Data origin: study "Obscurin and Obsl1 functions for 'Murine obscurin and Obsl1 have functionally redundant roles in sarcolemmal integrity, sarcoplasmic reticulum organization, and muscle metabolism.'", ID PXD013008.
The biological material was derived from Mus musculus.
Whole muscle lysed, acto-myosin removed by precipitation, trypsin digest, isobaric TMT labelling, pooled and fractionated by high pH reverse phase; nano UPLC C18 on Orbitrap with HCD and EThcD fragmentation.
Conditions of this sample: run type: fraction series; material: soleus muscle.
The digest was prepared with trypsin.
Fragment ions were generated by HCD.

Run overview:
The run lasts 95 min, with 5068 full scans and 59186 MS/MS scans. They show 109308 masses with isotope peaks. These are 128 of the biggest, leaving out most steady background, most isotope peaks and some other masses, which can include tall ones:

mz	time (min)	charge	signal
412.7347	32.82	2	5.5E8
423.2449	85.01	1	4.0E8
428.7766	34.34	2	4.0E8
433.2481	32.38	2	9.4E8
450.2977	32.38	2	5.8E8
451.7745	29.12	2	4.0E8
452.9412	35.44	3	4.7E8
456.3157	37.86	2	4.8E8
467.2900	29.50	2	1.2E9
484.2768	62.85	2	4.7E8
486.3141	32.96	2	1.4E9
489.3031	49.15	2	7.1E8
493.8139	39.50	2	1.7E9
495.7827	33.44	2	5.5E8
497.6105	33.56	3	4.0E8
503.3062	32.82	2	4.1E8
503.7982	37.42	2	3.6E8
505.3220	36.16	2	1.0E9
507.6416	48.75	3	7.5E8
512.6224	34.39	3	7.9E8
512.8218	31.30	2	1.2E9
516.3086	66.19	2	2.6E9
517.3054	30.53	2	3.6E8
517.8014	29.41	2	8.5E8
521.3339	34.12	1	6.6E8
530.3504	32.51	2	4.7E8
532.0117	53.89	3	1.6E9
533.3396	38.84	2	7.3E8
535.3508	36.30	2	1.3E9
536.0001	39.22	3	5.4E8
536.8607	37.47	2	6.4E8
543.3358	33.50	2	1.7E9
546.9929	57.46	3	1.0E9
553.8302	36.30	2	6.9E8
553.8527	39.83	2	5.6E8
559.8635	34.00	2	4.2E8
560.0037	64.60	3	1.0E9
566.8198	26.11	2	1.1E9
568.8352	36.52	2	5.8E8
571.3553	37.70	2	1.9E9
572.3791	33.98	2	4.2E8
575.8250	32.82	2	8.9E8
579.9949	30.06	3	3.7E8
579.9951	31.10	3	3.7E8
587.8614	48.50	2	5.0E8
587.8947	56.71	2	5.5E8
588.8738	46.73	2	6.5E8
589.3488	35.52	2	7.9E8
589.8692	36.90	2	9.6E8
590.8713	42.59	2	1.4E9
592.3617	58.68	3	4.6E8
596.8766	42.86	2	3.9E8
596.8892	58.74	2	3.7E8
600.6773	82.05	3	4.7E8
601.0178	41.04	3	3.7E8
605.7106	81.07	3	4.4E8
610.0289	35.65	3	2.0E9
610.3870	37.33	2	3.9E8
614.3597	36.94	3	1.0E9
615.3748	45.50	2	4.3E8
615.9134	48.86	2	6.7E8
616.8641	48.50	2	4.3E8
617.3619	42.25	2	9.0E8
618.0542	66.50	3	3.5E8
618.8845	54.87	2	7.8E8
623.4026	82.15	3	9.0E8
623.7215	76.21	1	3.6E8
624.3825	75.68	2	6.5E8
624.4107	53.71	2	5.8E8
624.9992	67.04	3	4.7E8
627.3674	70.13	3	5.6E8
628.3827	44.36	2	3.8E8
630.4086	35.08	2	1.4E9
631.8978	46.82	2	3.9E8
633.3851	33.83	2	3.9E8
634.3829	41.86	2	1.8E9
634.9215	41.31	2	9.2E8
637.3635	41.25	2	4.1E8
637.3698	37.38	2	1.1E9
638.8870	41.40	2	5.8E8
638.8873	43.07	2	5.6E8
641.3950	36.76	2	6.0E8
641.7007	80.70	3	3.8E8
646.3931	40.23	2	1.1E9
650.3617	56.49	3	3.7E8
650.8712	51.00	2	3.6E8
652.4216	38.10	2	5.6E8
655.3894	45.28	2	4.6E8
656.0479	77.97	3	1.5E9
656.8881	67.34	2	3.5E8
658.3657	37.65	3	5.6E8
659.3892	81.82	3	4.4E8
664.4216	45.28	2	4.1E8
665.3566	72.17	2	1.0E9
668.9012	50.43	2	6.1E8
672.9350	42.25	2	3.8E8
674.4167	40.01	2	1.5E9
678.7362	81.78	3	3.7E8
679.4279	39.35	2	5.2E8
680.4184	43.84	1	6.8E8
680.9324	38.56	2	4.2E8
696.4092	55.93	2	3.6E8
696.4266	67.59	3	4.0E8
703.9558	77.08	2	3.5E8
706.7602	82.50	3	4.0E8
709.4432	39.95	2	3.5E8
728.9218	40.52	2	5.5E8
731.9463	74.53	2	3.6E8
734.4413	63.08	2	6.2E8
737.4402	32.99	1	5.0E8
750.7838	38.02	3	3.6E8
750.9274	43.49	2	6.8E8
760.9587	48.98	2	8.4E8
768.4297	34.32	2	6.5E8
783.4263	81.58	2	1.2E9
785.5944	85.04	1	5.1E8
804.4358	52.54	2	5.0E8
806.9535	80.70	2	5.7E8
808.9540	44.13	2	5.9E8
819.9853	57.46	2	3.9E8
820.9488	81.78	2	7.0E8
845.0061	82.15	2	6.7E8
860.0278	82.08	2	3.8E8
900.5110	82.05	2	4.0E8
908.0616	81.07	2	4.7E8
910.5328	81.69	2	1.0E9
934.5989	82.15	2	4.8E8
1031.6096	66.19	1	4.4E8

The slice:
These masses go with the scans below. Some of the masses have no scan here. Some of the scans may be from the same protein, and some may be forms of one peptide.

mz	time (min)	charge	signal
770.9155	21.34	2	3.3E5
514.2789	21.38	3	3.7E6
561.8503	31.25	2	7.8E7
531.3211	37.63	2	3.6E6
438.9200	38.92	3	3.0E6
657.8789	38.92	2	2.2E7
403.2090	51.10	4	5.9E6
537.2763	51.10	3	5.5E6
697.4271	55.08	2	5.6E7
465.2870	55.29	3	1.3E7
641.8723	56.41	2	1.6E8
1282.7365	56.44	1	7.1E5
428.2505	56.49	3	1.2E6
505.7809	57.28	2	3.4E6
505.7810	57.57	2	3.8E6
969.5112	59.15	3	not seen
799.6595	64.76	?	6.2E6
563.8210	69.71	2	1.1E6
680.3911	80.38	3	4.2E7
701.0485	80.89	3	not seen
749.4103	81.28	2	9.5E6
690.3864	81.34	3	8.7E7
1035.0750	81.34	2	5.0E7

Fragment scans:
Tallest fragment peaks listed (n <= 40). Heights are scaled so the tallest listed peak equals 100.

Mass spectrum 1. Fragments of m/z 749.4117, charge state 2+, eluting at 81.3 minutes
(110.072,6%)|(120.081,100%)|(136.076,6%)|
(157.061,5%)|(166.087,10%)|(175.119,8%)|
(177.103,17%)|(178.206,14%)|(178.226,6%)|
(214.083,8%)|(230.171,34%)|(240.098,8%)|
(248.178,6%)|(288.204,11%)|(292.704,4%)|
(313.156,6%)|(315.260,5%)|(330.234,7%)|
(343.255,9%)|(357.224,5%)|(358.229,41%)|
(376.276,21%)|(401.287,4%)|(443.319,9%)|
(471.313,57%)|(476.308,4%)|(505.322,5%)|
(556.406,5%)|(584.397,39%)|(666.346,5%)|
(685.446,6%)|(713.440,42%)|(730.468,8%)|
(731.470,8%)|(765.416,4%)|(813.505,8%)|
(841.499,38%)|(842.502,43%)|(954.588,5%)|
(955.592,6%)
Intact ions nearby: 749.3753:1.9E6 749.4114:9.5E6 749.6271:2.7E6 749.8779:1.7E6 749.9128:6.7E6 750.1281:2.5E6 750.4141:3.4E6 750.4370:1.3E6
Peak identities:
- 166.087: y1
- 313.156: y2
- 358.229: b1
- 471.313: b2
- 584.397: b3
- 713.440: b4
- 841.499: b5
- 954.588: b6
- 330.234: a1
- 443.319: a2
- 556.406: a3
- 685.446: a4
- 813.505: a5
- 120.081: immonium F
- 230.171: tag ion
Possible sequences:
1. [TMT6plex]-QIIEQLSSGFF - near certain

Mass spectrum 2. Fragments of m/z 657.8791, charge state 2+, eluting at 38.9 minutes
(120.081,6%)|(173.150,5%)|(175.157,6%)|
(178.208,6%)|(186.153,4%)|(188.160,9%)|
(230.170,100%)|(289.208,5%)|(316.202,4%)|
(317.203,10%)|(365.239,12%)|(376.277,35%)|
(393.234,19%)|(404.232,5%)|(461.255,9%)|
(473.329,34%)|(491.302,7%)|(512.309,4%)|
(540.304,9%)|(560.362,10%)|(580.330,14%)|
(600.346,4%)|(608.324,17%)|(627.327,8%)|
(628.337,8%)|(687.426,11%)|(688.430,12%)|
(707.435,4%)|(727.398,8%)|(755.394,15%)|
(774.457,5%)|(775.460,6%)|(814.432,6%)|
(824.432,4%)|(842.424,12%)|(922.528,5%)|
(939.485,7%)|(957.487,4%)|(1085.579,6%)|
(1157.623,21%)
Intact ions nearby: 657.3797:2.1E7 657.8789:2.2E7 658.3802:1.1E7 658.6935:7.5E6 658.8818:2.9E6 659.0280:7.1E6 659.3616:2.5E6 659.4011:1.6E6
Peak identities:
- 376.277: y1
- 473.329: y2
- 560.362: y3
- 707.435: y4
- 317.203: b1
- 404.232: b2
- 461.255: b3
- 608.324: b4
- 755.394: b5
- 842.424: b6
- 939.485: b7
- 289.208: a1
- 580.330: a4
- 727.398: a5
- 814.432: a6
- 120.081: immonium F
- 230.170: tag ion
Possible sequences:
1. [TMT6plex]-SSGFFSPK[TMT6plex] - near certain

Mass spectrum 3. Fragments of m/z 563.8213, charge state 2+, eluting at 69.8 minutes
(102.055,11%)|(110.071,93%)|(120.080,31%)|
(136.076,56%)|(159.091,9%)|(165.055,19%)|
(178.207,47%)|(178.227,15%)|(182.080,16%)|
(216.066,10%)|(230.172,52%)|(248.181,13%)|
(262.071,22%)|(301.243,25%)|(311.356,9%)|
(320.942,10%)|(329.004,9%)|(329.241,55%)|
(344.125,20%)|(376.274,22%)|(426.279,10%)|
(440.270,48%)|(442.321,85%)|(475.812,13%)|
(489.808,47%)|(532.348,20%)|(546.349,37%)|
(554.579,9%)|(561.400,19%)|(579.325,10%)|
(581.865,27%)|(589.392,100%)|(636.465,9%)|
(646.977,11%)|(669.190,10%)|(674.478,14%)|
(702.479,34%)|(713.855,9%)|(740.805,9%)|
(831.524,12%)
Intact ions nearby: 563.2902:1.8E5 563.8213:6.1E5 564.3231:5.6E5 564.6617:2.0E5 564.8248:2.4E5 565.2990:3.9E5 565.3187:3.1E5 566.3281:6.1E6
Peak identities:
- 182.080: y1
- 329.241: b1
- 442.321: b2
- 589.392: b3
- 702.479: b4
- 831.524: b5
- 301.243: a1
- 561.400: a3
- 674.478: a4
- 102.055: immonium E
- 120.080: immonium F
- 136.076: immonium Y
- 230.172: tag ion
Possible sequences:
1. [TMT6plex]-VIFLENY - near certain

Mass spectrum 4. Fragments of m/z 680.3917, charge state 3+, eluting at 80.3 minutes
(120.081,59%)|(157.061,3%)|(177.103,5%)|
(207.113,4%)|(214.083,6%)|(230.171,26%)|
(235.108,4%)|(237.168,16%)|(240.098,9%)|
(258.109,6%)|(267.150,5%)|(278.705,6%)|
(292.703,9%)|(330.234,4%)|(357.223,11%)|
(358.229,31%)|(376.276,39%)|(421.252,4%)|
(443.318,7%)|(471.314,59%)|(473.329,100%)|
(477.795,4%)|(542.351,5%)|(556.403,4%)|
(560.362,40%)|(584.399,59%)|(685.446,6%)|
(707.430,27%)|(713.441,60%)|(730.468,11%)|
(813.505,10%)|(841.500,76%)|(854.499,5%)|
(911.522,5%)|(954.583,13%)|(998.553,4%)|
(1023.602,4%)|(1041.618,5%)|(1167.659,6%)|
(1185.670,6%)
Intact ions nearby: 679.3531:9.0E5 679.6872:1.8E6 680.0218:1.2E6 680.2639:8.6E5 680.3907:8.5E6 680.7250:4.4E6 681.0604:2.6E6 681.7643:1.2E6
Relative to scan 1, the neutral mass is about 541.34 Da heavier. The peaks in common include scan 1's b1, b2, b3, b4, b5 and b6. Shifted by that mass: that scan's y1 to 707.430 (y4 here), y2 to 854.499 (y5 here).
Peak identities:
- 376.276: y1
- 473.329: y2
- 237.168: y2^2
- 560.362: y3
- 707.430: y4
- 854.499: y5
- 911.522: y6
- 998.553: y7
- 358.229: b1
- 471.314: b2
- 584.399: b3
- 713.441: b4
- 841.500: b5
- 954.583: b6
- 1041.618: b7
- 1185.670: b9
- 542.351: y3-H2O
- 1023.602: b7-H2O
- 1167.659: b9-H2O
- 330.234: a1
- 443.318: a2
- 556.403: a3
- 685.446: a4
- 813.505: a5
- 207.113: internal FS-CO
- 235.108: internal FS
- 240.098: internal EQ-H2O
- 258.109: internal EQ
- 120.081: immonium F
- 230.171: tag ion
Possible sequences:
1. [TMT6plex]-QIIEQLSSGFFSPK[TMT6plex] - near certain

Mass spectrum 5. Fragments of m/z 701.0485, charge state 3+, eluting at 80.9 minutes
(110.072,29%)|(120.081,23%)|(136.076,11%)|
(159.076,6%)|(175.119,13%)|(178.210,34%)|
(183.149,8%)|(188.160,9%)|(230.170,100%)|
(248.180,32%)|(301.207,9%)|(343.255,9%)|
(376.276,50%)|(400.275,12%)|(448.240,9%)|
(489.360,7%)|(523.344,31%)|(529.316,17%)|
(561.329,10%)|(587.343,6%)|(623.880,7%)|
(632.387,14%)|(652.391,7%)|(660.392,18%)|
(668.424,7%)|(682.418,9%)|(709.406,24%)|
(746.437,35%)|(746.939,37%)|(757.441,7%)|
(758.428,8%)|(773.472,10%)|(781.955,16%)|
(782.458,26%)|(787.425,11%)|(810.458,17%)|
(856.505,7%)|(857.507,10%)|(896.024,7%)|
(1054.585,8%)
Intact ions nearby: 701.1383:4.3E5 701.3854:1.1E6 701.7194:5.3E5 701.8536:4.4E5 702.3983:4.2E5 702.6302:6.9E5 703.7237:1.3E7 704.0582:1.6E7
Peak identities:
- 175.119: y1
- 587.343: y5
- 787.425: y7
- 1054.585: y10
- 448.240: b1
- 561.329: b2
- 660.392: b3
- 773.472: b4
- 632.387: a3
- 230.170: tag ion
Possible sequences:
1. [TMT6plex]-W[Dioxidation]LVLC[Carbamidomethyl]NPGLAEVIAER - toss-up

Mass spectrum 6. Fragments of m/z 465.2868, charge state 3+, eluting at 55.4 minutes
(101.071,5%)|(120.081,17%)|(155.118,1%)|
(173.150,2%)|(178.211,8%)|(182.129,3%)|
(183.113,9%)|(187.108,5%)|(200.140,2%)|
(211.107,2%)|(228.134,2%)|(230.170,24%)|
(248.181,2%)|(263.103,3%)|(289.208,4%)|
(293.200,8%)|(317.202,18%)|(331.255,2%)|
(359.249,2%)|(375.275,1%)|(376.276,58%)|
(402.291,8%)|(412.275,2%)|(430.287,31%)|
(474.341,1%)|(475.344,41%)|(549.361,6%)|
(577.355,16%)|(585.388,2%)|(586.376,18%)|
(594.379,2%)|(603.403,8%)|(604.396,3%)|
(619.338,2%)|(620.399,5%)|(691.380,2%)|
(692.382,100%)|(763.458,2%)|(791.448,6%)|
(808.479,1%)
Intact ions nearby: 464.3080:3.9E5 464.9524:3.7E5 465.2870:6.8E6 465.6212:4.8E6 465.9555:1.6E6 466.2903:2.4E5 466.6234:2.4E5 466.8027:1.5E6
Peak identities:
- 376.276: y1
- 475.344: y2
- 603.403: y3
- 317.202: b1
- 430.287: b2
- 577.355: b3
- 692.382: b4
- 791.448: b5
- 359.249: y1-NH3
- 585.388: y3-H2O
- 586.376: y3-NH3
- 412.275: b2-H2O
- 289.208: a1
- 402.291: a2
- 549.361: a3
- 763.458: a5
- 200.140: internal VQ-CO
- 228.134: internal VQ
- 263.103: internal FD
- 101.071: immonium Q
- 120.081: immonium F
- 230.170: tag ion
Possible sequences:
1. [TMT6plex]-SLFDVQVK[TMT6plex] - near certain

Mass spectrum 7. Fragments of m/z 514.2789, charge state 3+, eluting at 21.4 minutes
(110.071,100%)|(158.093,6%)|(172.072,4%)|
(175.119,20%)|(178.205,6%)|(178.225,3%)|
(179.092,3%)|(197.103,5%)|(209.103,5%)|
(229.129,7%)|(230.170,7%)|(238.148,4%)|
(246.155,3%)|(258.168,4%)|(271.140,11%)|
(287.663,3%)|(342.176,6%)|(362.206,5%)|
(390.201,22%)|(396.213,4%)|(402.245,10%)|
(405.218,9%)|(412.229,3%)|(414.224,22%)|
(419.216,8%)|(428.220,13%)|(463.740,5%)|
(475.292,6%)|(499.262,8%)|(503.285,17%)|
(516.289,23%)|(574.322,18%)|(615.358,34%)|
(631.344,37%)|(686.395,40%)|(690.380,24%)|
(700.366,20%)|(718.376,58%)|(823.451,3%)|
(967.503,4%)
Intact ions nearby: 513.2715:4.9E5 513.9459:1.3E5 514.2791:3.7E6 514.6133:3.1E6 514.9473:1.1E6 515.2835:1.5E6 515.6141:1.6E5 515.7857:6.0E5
Peak identities:
- 175.119: y1
- 246.155: y2
- 402.245: y4
- 516.289: y5
- 615.358: y6
- 686.395: y7
- 823.451: y8
- 412.229: y8^2
- 967.503: y10
- 390.201: b1
- 503.285: b2
- 574.322: b3
- 631.344: b4
- 718.376: b5
- 428.220: b6^2
- 463.740: b7^2
- 158.093: y1-NH3
- 229.129: y2-NH3
- 499.262: y5-NH3
- 700.366: b5-H2O
- 419.216: b6-H2O^2
- 362.206: a1
- 475.292: a2
- 690.380: a5
- 172.072: internal NG
- 209.103: internal HA
- 271.140: internal VNG
- 342.176: internal AVNG
- 110.071: immonium H
- 230.170: tag ion
Possible sequences:
1. [TMT6plex]-C[Carbamidomethyl]IAGSHAVNGVAR - near certain

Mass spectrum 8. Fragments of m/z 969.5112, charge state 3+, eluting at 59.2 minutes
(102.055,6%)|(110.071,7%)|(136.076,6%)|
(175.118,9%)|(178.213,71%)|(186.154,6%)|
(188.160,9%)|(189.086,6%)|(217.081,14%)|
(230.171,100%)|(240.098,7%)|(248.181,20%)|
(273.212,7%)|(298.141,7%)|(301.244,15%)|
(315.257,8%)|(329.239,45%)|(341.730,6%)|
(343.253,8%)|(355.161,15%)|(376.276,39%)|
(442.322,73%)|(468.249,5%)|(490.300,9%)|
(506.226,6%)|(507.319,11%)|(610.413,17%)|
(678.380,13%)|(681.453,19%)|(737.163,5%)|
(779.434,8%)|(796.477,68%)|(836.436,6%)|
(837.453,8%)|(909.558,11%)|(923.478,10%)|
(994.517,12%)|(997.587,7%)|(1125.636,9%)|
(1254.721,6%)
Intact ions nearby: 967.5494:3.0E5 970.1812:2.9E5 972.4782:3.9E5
Peak identities:
- 376.276: y1
- 507.319: y2
- 678.380: y4
- 779.434: y5
- 923.478: y7
- 994.517: y8
- 329.239: b1
- 442.322: b2
- 610.413: b4
- 681.453: b5
- 796.477: b6
- 909.558: b7
- 1125.636: b9
- 301.244: a1
- 189.086: internal ST
- 217.081: internal SE
- 355.161: internal PAAD
- 468.249: internal PAADL
- 102.055: immonium E
- 230.171: tag ion
Possible sequences:
1. [TMT6plex]-VIPAADLSEQISTAGTEASGTGNMK[TMT6plex] - near certain

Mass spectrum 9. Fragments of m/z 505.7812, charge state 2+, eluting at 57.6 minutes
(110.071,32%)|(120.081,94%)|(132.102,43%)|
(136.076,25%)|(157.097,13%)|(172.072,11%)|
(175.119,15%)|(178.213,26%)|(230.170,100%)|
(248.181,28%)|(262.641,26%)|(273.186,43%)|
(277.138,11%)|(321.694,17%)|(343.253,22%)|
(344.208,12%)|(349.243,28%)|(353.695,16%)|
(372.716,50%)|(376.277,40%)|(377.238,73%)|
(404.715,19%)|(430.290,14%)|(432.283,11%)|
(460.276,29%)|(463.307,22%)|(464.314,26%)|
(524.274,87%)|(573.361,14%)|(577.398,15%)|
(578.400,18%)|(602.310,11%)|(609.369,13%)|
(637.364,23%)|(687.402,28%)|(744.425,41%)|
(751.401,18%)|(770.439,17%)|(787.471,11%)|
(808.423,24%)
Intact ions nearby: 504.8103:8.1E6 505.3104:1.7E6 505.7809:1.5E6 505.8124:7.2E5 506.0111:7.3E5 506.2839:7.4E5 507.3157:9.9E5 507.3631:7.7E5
Peak identities:
- 132.102: y1
- 377.238: b1
- 524.274: b2
- 637.364: b3
- 751.401: b4
- 808.423: b5
- 460.276: b2-CH4SO
- 573.361: b3-CH4SO
- 687.402: b4-CH4SO
- 744.425: b5-CH4SO
- 349.243: a1
- 609.369: a3
- 120.081: immonium F
- 230.170: tag ion
Possible sequences:
1. [TMT6plex]-FM[Oxidation]LNGAL - near certain

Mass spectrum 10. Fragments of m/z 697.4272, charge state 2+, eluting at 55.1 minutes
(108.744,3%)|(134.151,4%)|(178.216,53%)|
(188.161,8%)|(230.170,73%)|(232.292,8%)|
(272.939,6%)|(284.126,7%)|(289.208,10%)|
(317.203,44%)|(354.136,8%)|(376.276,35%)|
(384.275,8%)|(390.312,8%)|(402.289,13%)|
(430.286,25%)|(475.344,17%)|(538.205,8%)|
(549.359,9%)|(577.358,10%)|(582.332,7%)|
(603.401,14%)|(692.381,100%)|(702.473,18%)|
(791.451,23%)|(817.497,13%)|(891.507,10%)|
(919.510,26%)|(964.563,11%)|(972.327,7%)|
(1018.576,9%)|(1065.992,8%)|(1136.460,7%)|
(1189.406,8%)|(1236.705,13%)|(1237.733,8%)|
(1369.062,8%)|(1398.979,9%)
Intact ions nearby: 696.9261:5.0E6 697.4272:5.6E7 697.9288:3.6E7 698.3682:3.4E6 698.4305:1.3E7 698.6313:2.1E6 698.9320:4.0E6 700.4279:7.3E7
Same neutral mass as scan 6, in a different charge state and at about the same time. The peaks in common include that scan's b1, b2, b3, b4, b5, y1, y2 and y3.
Peak identities:
- 376.276: y1
- 475.344: y2
- 603.401: y3
- 702.473: y4
- 817.497: y5
- 964.563: y6
- 317.203: b1
- 430.286: b2
- 577.358: b3
- 692.381: b4
- 791.451: b5
- 919.510: b6
- 1018.576: b7
- 289.208: a1
- 402.289: a2
- 549.359: a3
- 891.507: a6
- 230.170: tag ion
Possible sequences:
1. [TMT6plex]-SLFDVQVK[TMT6plex] - near certain

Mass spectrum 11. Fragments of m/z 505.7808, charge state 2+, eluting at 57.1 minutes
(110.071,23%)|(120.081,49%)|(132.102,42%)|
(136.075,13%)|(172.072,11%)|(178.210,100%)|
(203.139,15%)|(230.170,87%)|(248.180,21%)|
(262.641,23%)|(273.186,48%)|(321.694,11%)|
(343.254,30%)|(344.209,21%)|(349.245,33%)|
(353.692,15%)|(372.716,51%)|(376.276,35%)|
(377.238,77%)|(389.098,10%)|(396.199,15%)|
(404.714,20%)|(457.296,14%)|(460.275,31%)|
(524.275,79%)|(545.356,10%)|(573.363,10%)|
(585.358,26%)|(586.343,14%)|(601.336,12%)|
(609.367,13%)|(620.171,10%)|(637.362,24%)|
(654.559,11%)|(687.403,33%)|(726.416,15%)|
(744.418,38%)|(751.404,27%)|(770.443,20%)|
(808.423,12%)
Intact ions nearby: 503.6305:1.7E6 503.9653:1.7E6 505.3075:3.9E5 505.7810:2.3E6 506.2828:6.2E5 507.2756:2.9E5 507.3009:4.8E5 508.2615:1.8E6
Same precursor as scan 9. The peaks in common include scan 9's b1, b2, b3, b4, b5 and y1.
Peak identities:
- 132.102: y1
- 203.139: y2
- 377.238: b1
- 524.275: b2
- 637.362: b3
- 751.404: b4
- 808.423: b5
- 460.275: b2-CH4SO
- 573.363: b3-CH4SO
- 687.403: b4-CH4SO
- 349.245: a1
- 609.367: a3
- 120.081: immonium F
- 230.170: tag ion
Possible sequences:
1. [TMT6plex]-FM[Oxidation]LNGAL - near certain

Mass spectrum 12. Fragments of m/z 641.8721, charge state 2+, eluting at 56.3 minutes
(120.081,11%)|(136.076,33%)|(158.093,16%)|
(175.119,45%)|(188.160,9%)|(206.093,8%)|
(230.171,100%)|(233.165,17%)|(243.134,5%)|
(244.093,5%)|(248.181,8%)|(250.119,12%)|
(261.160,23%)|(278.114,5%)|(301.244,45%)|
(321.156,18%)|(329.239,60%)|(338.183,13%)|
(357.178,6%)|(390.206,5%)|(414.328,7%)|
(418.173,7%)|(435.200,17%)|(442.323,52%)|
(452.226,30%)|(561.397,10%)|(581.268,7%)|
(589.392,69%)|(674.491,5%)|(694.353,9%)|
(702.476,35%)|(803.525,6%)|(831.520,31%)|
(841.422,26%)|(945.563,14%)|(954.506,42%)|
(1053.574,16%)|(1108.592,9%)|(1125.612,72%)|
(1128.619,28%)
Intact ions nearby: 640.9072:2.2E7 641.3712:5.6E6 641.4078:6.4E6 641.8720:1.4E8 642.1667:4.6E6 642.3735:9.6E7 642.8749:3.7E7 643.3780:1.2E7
Against scan 3, this peptide measures about 156.10 Da heavier. Shared peaks include scan 3's b1, b2, b3, b4 and b5. Moved by the same mass: that scan's y1 to 338.183 (y2 here).
Peak identities:
- 175.119: y1
- 338.183: y2
- 452.226: y3
- 581.268: y4
- 694.353: y5
- 841.422: y6
- 954.506: y7
- 329.239: b1
- 442.323: b2
- 589.392: b3
- 702.476: b4
- 831.520: b5
- 945.563: b6
- 158.093: y1-NH3
- 321.156: y2-NH3
- 435.200: y3-NH3
- 301.244: a1
- 414.328: a2
- 561.397: a3
- 803.525: a5
- 233.165: internal IF-CO
- 243.134: internal LE
- 244.093: internal EN
- 250.119: internal NY-CO
- 261.160: internal IF
- 278.114: internal NY
- 357.178: internal LEN
- 390.206: internal FLE
- 120.081: immonium F
- 136.076: immonium Y
- 230.171: tag ion
Possible sequences:
1. [TMT6plex]-VIFLENYR - near certain

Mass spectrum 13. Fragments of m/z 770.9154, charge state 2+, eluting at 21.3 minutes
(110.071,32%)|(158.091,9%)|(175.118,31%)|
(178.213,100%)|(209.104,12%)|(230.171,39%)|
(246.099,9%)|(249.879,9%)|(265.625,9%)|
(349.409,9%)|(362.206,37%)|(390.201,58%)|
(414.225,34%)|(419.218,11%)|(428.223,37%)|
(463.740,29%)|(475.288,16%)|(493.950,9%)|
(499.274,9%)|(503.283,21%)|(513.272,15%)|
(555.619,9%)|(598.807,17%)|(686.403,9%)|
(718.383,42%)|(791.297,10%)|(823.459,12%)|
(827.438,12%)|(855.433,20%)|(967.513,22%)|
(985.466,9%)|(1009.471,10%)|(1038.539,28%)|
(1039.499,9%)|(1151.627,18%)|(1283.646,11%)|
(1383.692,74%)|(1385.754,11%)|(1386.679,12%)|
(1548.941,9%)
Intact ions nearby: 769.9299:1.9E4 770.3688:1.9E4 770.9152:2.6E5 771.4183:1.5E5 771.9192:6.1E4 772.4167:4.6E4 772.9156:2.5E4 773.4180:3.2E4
Same neutral mass as scan 7, at another charge and at about the same time. Shared peaks include that scan's b2, b5, b6^2, b7^2, y1, y7, y8 and y10.
Peak identities:
- 175.118: y1
- 686.403: y7
- 823.459: y8
- 967.513: y10
- 1038.539: y11
- 1151.627: y12
- 390.201: b1
- 503.283: b2
- 718.383: b5
- 855.433: b6
- 428.223: b6^2
- 463.740: b7^2
- 513.272: b8^2
- 598.807: b10^2
- 158.091: y1-NH3
- 419.218: b6-H2O^2
- 362.206: a1
- 475.288: a2
- 827.438: a6
- 209.104: internal HA
- 110.071: immonium H
- 230.171: tag ion
Possible sequences:
1. [TMT6plex]-C[Carbamidomethyl]IAGSHAVNGVAR - near certain

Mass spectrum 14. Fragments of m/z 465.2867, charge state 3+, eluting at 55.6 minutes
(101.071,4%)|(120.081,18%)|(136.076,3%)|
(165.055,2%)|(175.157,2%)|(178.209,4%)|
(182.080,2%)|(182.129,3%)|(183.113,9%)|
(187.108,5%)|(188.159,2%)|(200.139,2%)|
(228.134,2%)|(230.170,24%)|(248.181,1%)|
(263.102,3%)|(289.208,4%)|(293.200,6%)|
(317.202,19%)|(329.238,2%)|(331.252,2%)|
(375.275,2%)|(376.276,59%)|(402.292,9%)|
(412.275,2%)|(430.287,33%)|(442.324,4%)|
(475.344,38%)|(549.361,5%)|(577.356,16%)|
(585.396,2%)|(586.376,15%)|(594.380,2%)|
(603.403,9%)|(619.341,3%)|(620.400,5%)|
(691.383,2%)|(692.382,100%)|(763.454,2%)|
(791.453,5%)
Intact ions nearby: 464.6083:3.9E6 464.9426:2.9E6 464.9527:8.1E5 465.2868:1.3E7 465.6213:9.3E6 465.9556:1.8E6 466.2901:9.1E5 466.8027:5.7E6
Same precursor as scan 6 and at about the same time. Recurring here: that scan's b1, b2, b3, b4, b5, y1, y2 and y3.
Peak identities:
- 376.276: y1
- 475.344: y2
- 603.403: y3
- 317.202: b1
- 430.287: b2
- 577.356: b3
- 692.382: b4
- 791.453: b5
- 585.396: y3-H2O
- 586.376: y3-NH3
- 412.275: b2-H2O
- 289.208: a1
- 402.292: a2
- 549.361: a3
- 763.454: a5
- 200.139: internal VQ-CO
- 228.134: internal VQ
- 263.102: internal FD
- 101.071: immonium Q
- 120.081: immonium F
- 230.170: tag ion
Possible sequences:
1. [TMT6plex]-SLFDVQVK[TMT6plex] - near certain

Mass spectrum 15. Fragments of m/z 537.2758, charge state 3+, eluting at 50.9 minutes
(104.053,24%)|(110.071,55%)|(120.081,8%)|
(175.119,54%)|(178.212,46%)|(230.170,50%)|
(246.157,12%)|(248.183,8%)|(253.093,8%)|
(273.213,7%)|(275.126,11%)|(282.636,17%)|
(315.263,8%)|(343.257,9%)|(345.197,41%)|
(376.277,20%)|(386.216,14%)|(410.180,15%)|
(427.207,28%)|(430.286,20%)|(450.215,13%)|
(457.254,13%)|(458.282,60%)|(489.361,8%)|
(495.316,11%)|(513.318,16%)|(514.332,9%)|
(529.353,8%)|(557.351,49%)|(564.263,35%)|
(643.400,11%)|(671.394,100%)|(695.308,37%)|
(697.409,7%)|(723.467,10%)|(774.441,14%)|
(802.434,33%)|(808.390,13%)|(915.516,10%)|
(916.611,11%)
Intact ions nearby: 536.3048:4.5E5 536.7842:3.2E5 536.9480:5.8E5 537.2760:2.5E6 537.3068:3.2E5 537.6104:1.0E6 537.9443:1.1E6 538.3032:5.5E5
Peak identities:
- 175.119: y1
- 427.207: y3
- 564.263: y4
- 282.636: y4^2
- 695.308: y5
- 808.390: y6
- 345.197: b1
- 458.282: b2
- 557.351: b3
- 671.394: b4
- 802.434: b5
- 915.516: b6
- 410.180: y3-NH3
- 430.286: a2
- 529.353: a3
- 643.400: a4
- 774.441: a5
- 253.093: internal HD
- 275.126: internal HH
- 104.053: immonium M
- 110.071: immonium H
- 230.170: tag ion
Possible sequences:
1. [TMT6plex]-DIVNMLMHHDR - near certain

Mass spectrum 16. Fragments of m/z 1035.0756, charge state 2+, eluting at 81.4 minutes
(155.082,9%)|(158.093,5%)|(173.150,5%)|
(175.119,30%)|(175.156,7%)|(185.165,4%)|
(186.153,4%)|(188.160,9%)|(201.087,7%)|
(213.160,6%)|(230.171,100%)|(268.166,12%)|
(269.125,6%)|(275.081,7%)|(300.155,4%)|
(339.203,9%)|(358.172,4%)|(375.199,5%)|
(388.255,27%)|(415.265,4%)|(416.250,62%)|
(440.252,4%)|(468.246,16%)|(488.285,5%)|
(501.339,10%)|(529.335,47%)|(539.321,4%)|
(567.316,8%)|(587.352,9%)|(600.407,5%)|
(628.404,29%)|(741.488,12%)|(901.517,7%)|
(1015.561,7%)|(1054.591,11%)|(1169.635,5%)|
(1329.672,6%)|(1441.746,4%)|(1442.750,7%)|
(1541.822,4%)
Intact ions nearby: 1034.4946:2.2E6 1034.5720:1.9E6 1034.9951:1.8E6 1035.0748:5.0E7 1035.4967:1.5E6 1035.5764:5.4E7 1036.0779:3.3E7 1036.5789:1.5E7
Peak identities:
- 175.119: y1
- 375.199: y3
- 488.285: y4
- 587.352: y5
- 1054.591: y10
- 1441.746: y13
- 416.250: b1
- 529.335: b2
- 628.404: b3
- 741.488: b4
- 901.517: b5
- 1015.561: b6
- 1169.635: b8
- 158.093: y1-NH3
- 358.172: y3-NH3
- 388.255: a1
- 501.339: a2
- 600.407: a3
- 155.082: internal PG
- 185.165: internal LV-CO
- 201.087: internal AE
- 213.160: internal LV
- 268.166: internal PGL
- 269.125: internal NPG
- 275.081: internal C[Carbamidomethyl]N
- 300.155: internal AEV
- 339.203: internal PGLA
- 468.246: internal PGLAE
- 567.316: internal PGLAEV
- 230.171: tag ion
Possible sequences:
1. [TMT6plex]-WLVLC[Carbamidomethyl]NPGLAEVIAER - near certain

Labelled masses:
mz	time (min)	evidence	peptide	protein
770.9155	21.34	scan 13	[TMT6plex]-C[Carbamidomethyl]IAGSHAVNGVAR	Pygm
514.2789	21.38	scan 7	[TMT6plex]-C[Carbamidomethyl]IAGSHAVNGVAR	Pygm
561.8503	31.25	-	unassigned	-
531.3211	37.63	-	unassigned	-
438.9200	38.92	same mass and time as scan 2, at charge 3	[TMT6plex]-SSGFFSPK[TMT6plex]	Pygm (or a close relative)
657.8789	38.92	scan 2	[TMT6plex]-SSGFFSPK[TMT6plex]	Pygm (or a close relative)
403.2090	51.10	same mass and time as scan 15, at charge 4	[TMT6plex]-DIVNMLMHHDR	Pygm
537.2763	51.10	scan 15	[TMT6plex]-DIVNMLMHHDR	Pygm
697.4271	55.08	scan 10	[TMT6plex]-SLFDVQVK[TMT6plex]	Pygm
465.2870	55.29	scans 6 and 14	[TMT6plex]-SLFDVQVK[TMT6plex]	Pygm
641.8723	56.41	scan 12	[TMT6plex]-VIFLENYR	Pygm (or a close relative)
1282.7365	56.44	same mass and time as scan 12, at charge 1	[TMT6plex]-VIFLENYR	Pygm (or a close relative)
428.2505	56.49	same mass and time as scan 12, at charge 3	[TMT6plex]-VIFLENYR	Pygm (or a close relative)
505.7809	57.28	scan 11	[TMT6plex]-FM[Oxidation]LNGAL	Pygm (or a close relative)
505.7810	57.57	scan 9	[TMT6plex]-FM[Oxidation]LNGAL	Pygm (or a close relative)
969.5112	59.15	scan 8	[TMT6plex]-VIPAADLSEQISTAGTEASGTGNMK[TMT6plex]	Pygm
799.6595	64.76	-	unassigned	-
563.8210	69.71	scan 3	[TMT6plex]-VIFLENY	Pygm (or a close relative)
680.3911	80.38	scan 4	[TMT6plex]-QIIEQLSSGFFSPK[TMT6plex]	Pygm
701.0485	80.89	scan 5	[TMT6plex]-W[Dioxidation]LVLC[Carbamidomethyl]NPGLAEVIAER (only a guess)	Pygm, if the peptide is right
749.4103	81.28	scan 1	[TMT6plex]-QIIEQLSSGFF	Pygm
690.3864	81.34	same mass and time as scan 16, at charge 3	[TMT6plex]-WLVLC[Carbamidomethyl]NPGLAEVIAER	Pygm
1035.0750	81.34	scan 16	[TMT6plex]-WLVLC[Carbamidomethyl]NPGLAEVIAER	Pygm

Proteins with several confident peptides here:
- Scans 1, 2, 3, 4, 6, 7, 8, 9, 10, 11, 12, 13, 14, 15 and 16: 11 peptides of Glycogen phosphorylase, muscle form (Pygm, Q9WUB3). These scans cover residues 446-458, 492-507, 562-569, 643-650, 657-688, 741-754 and 761-771 of its 842 residues. 4 of the peptides could also come from a close relative. Scan 5 may belong here too.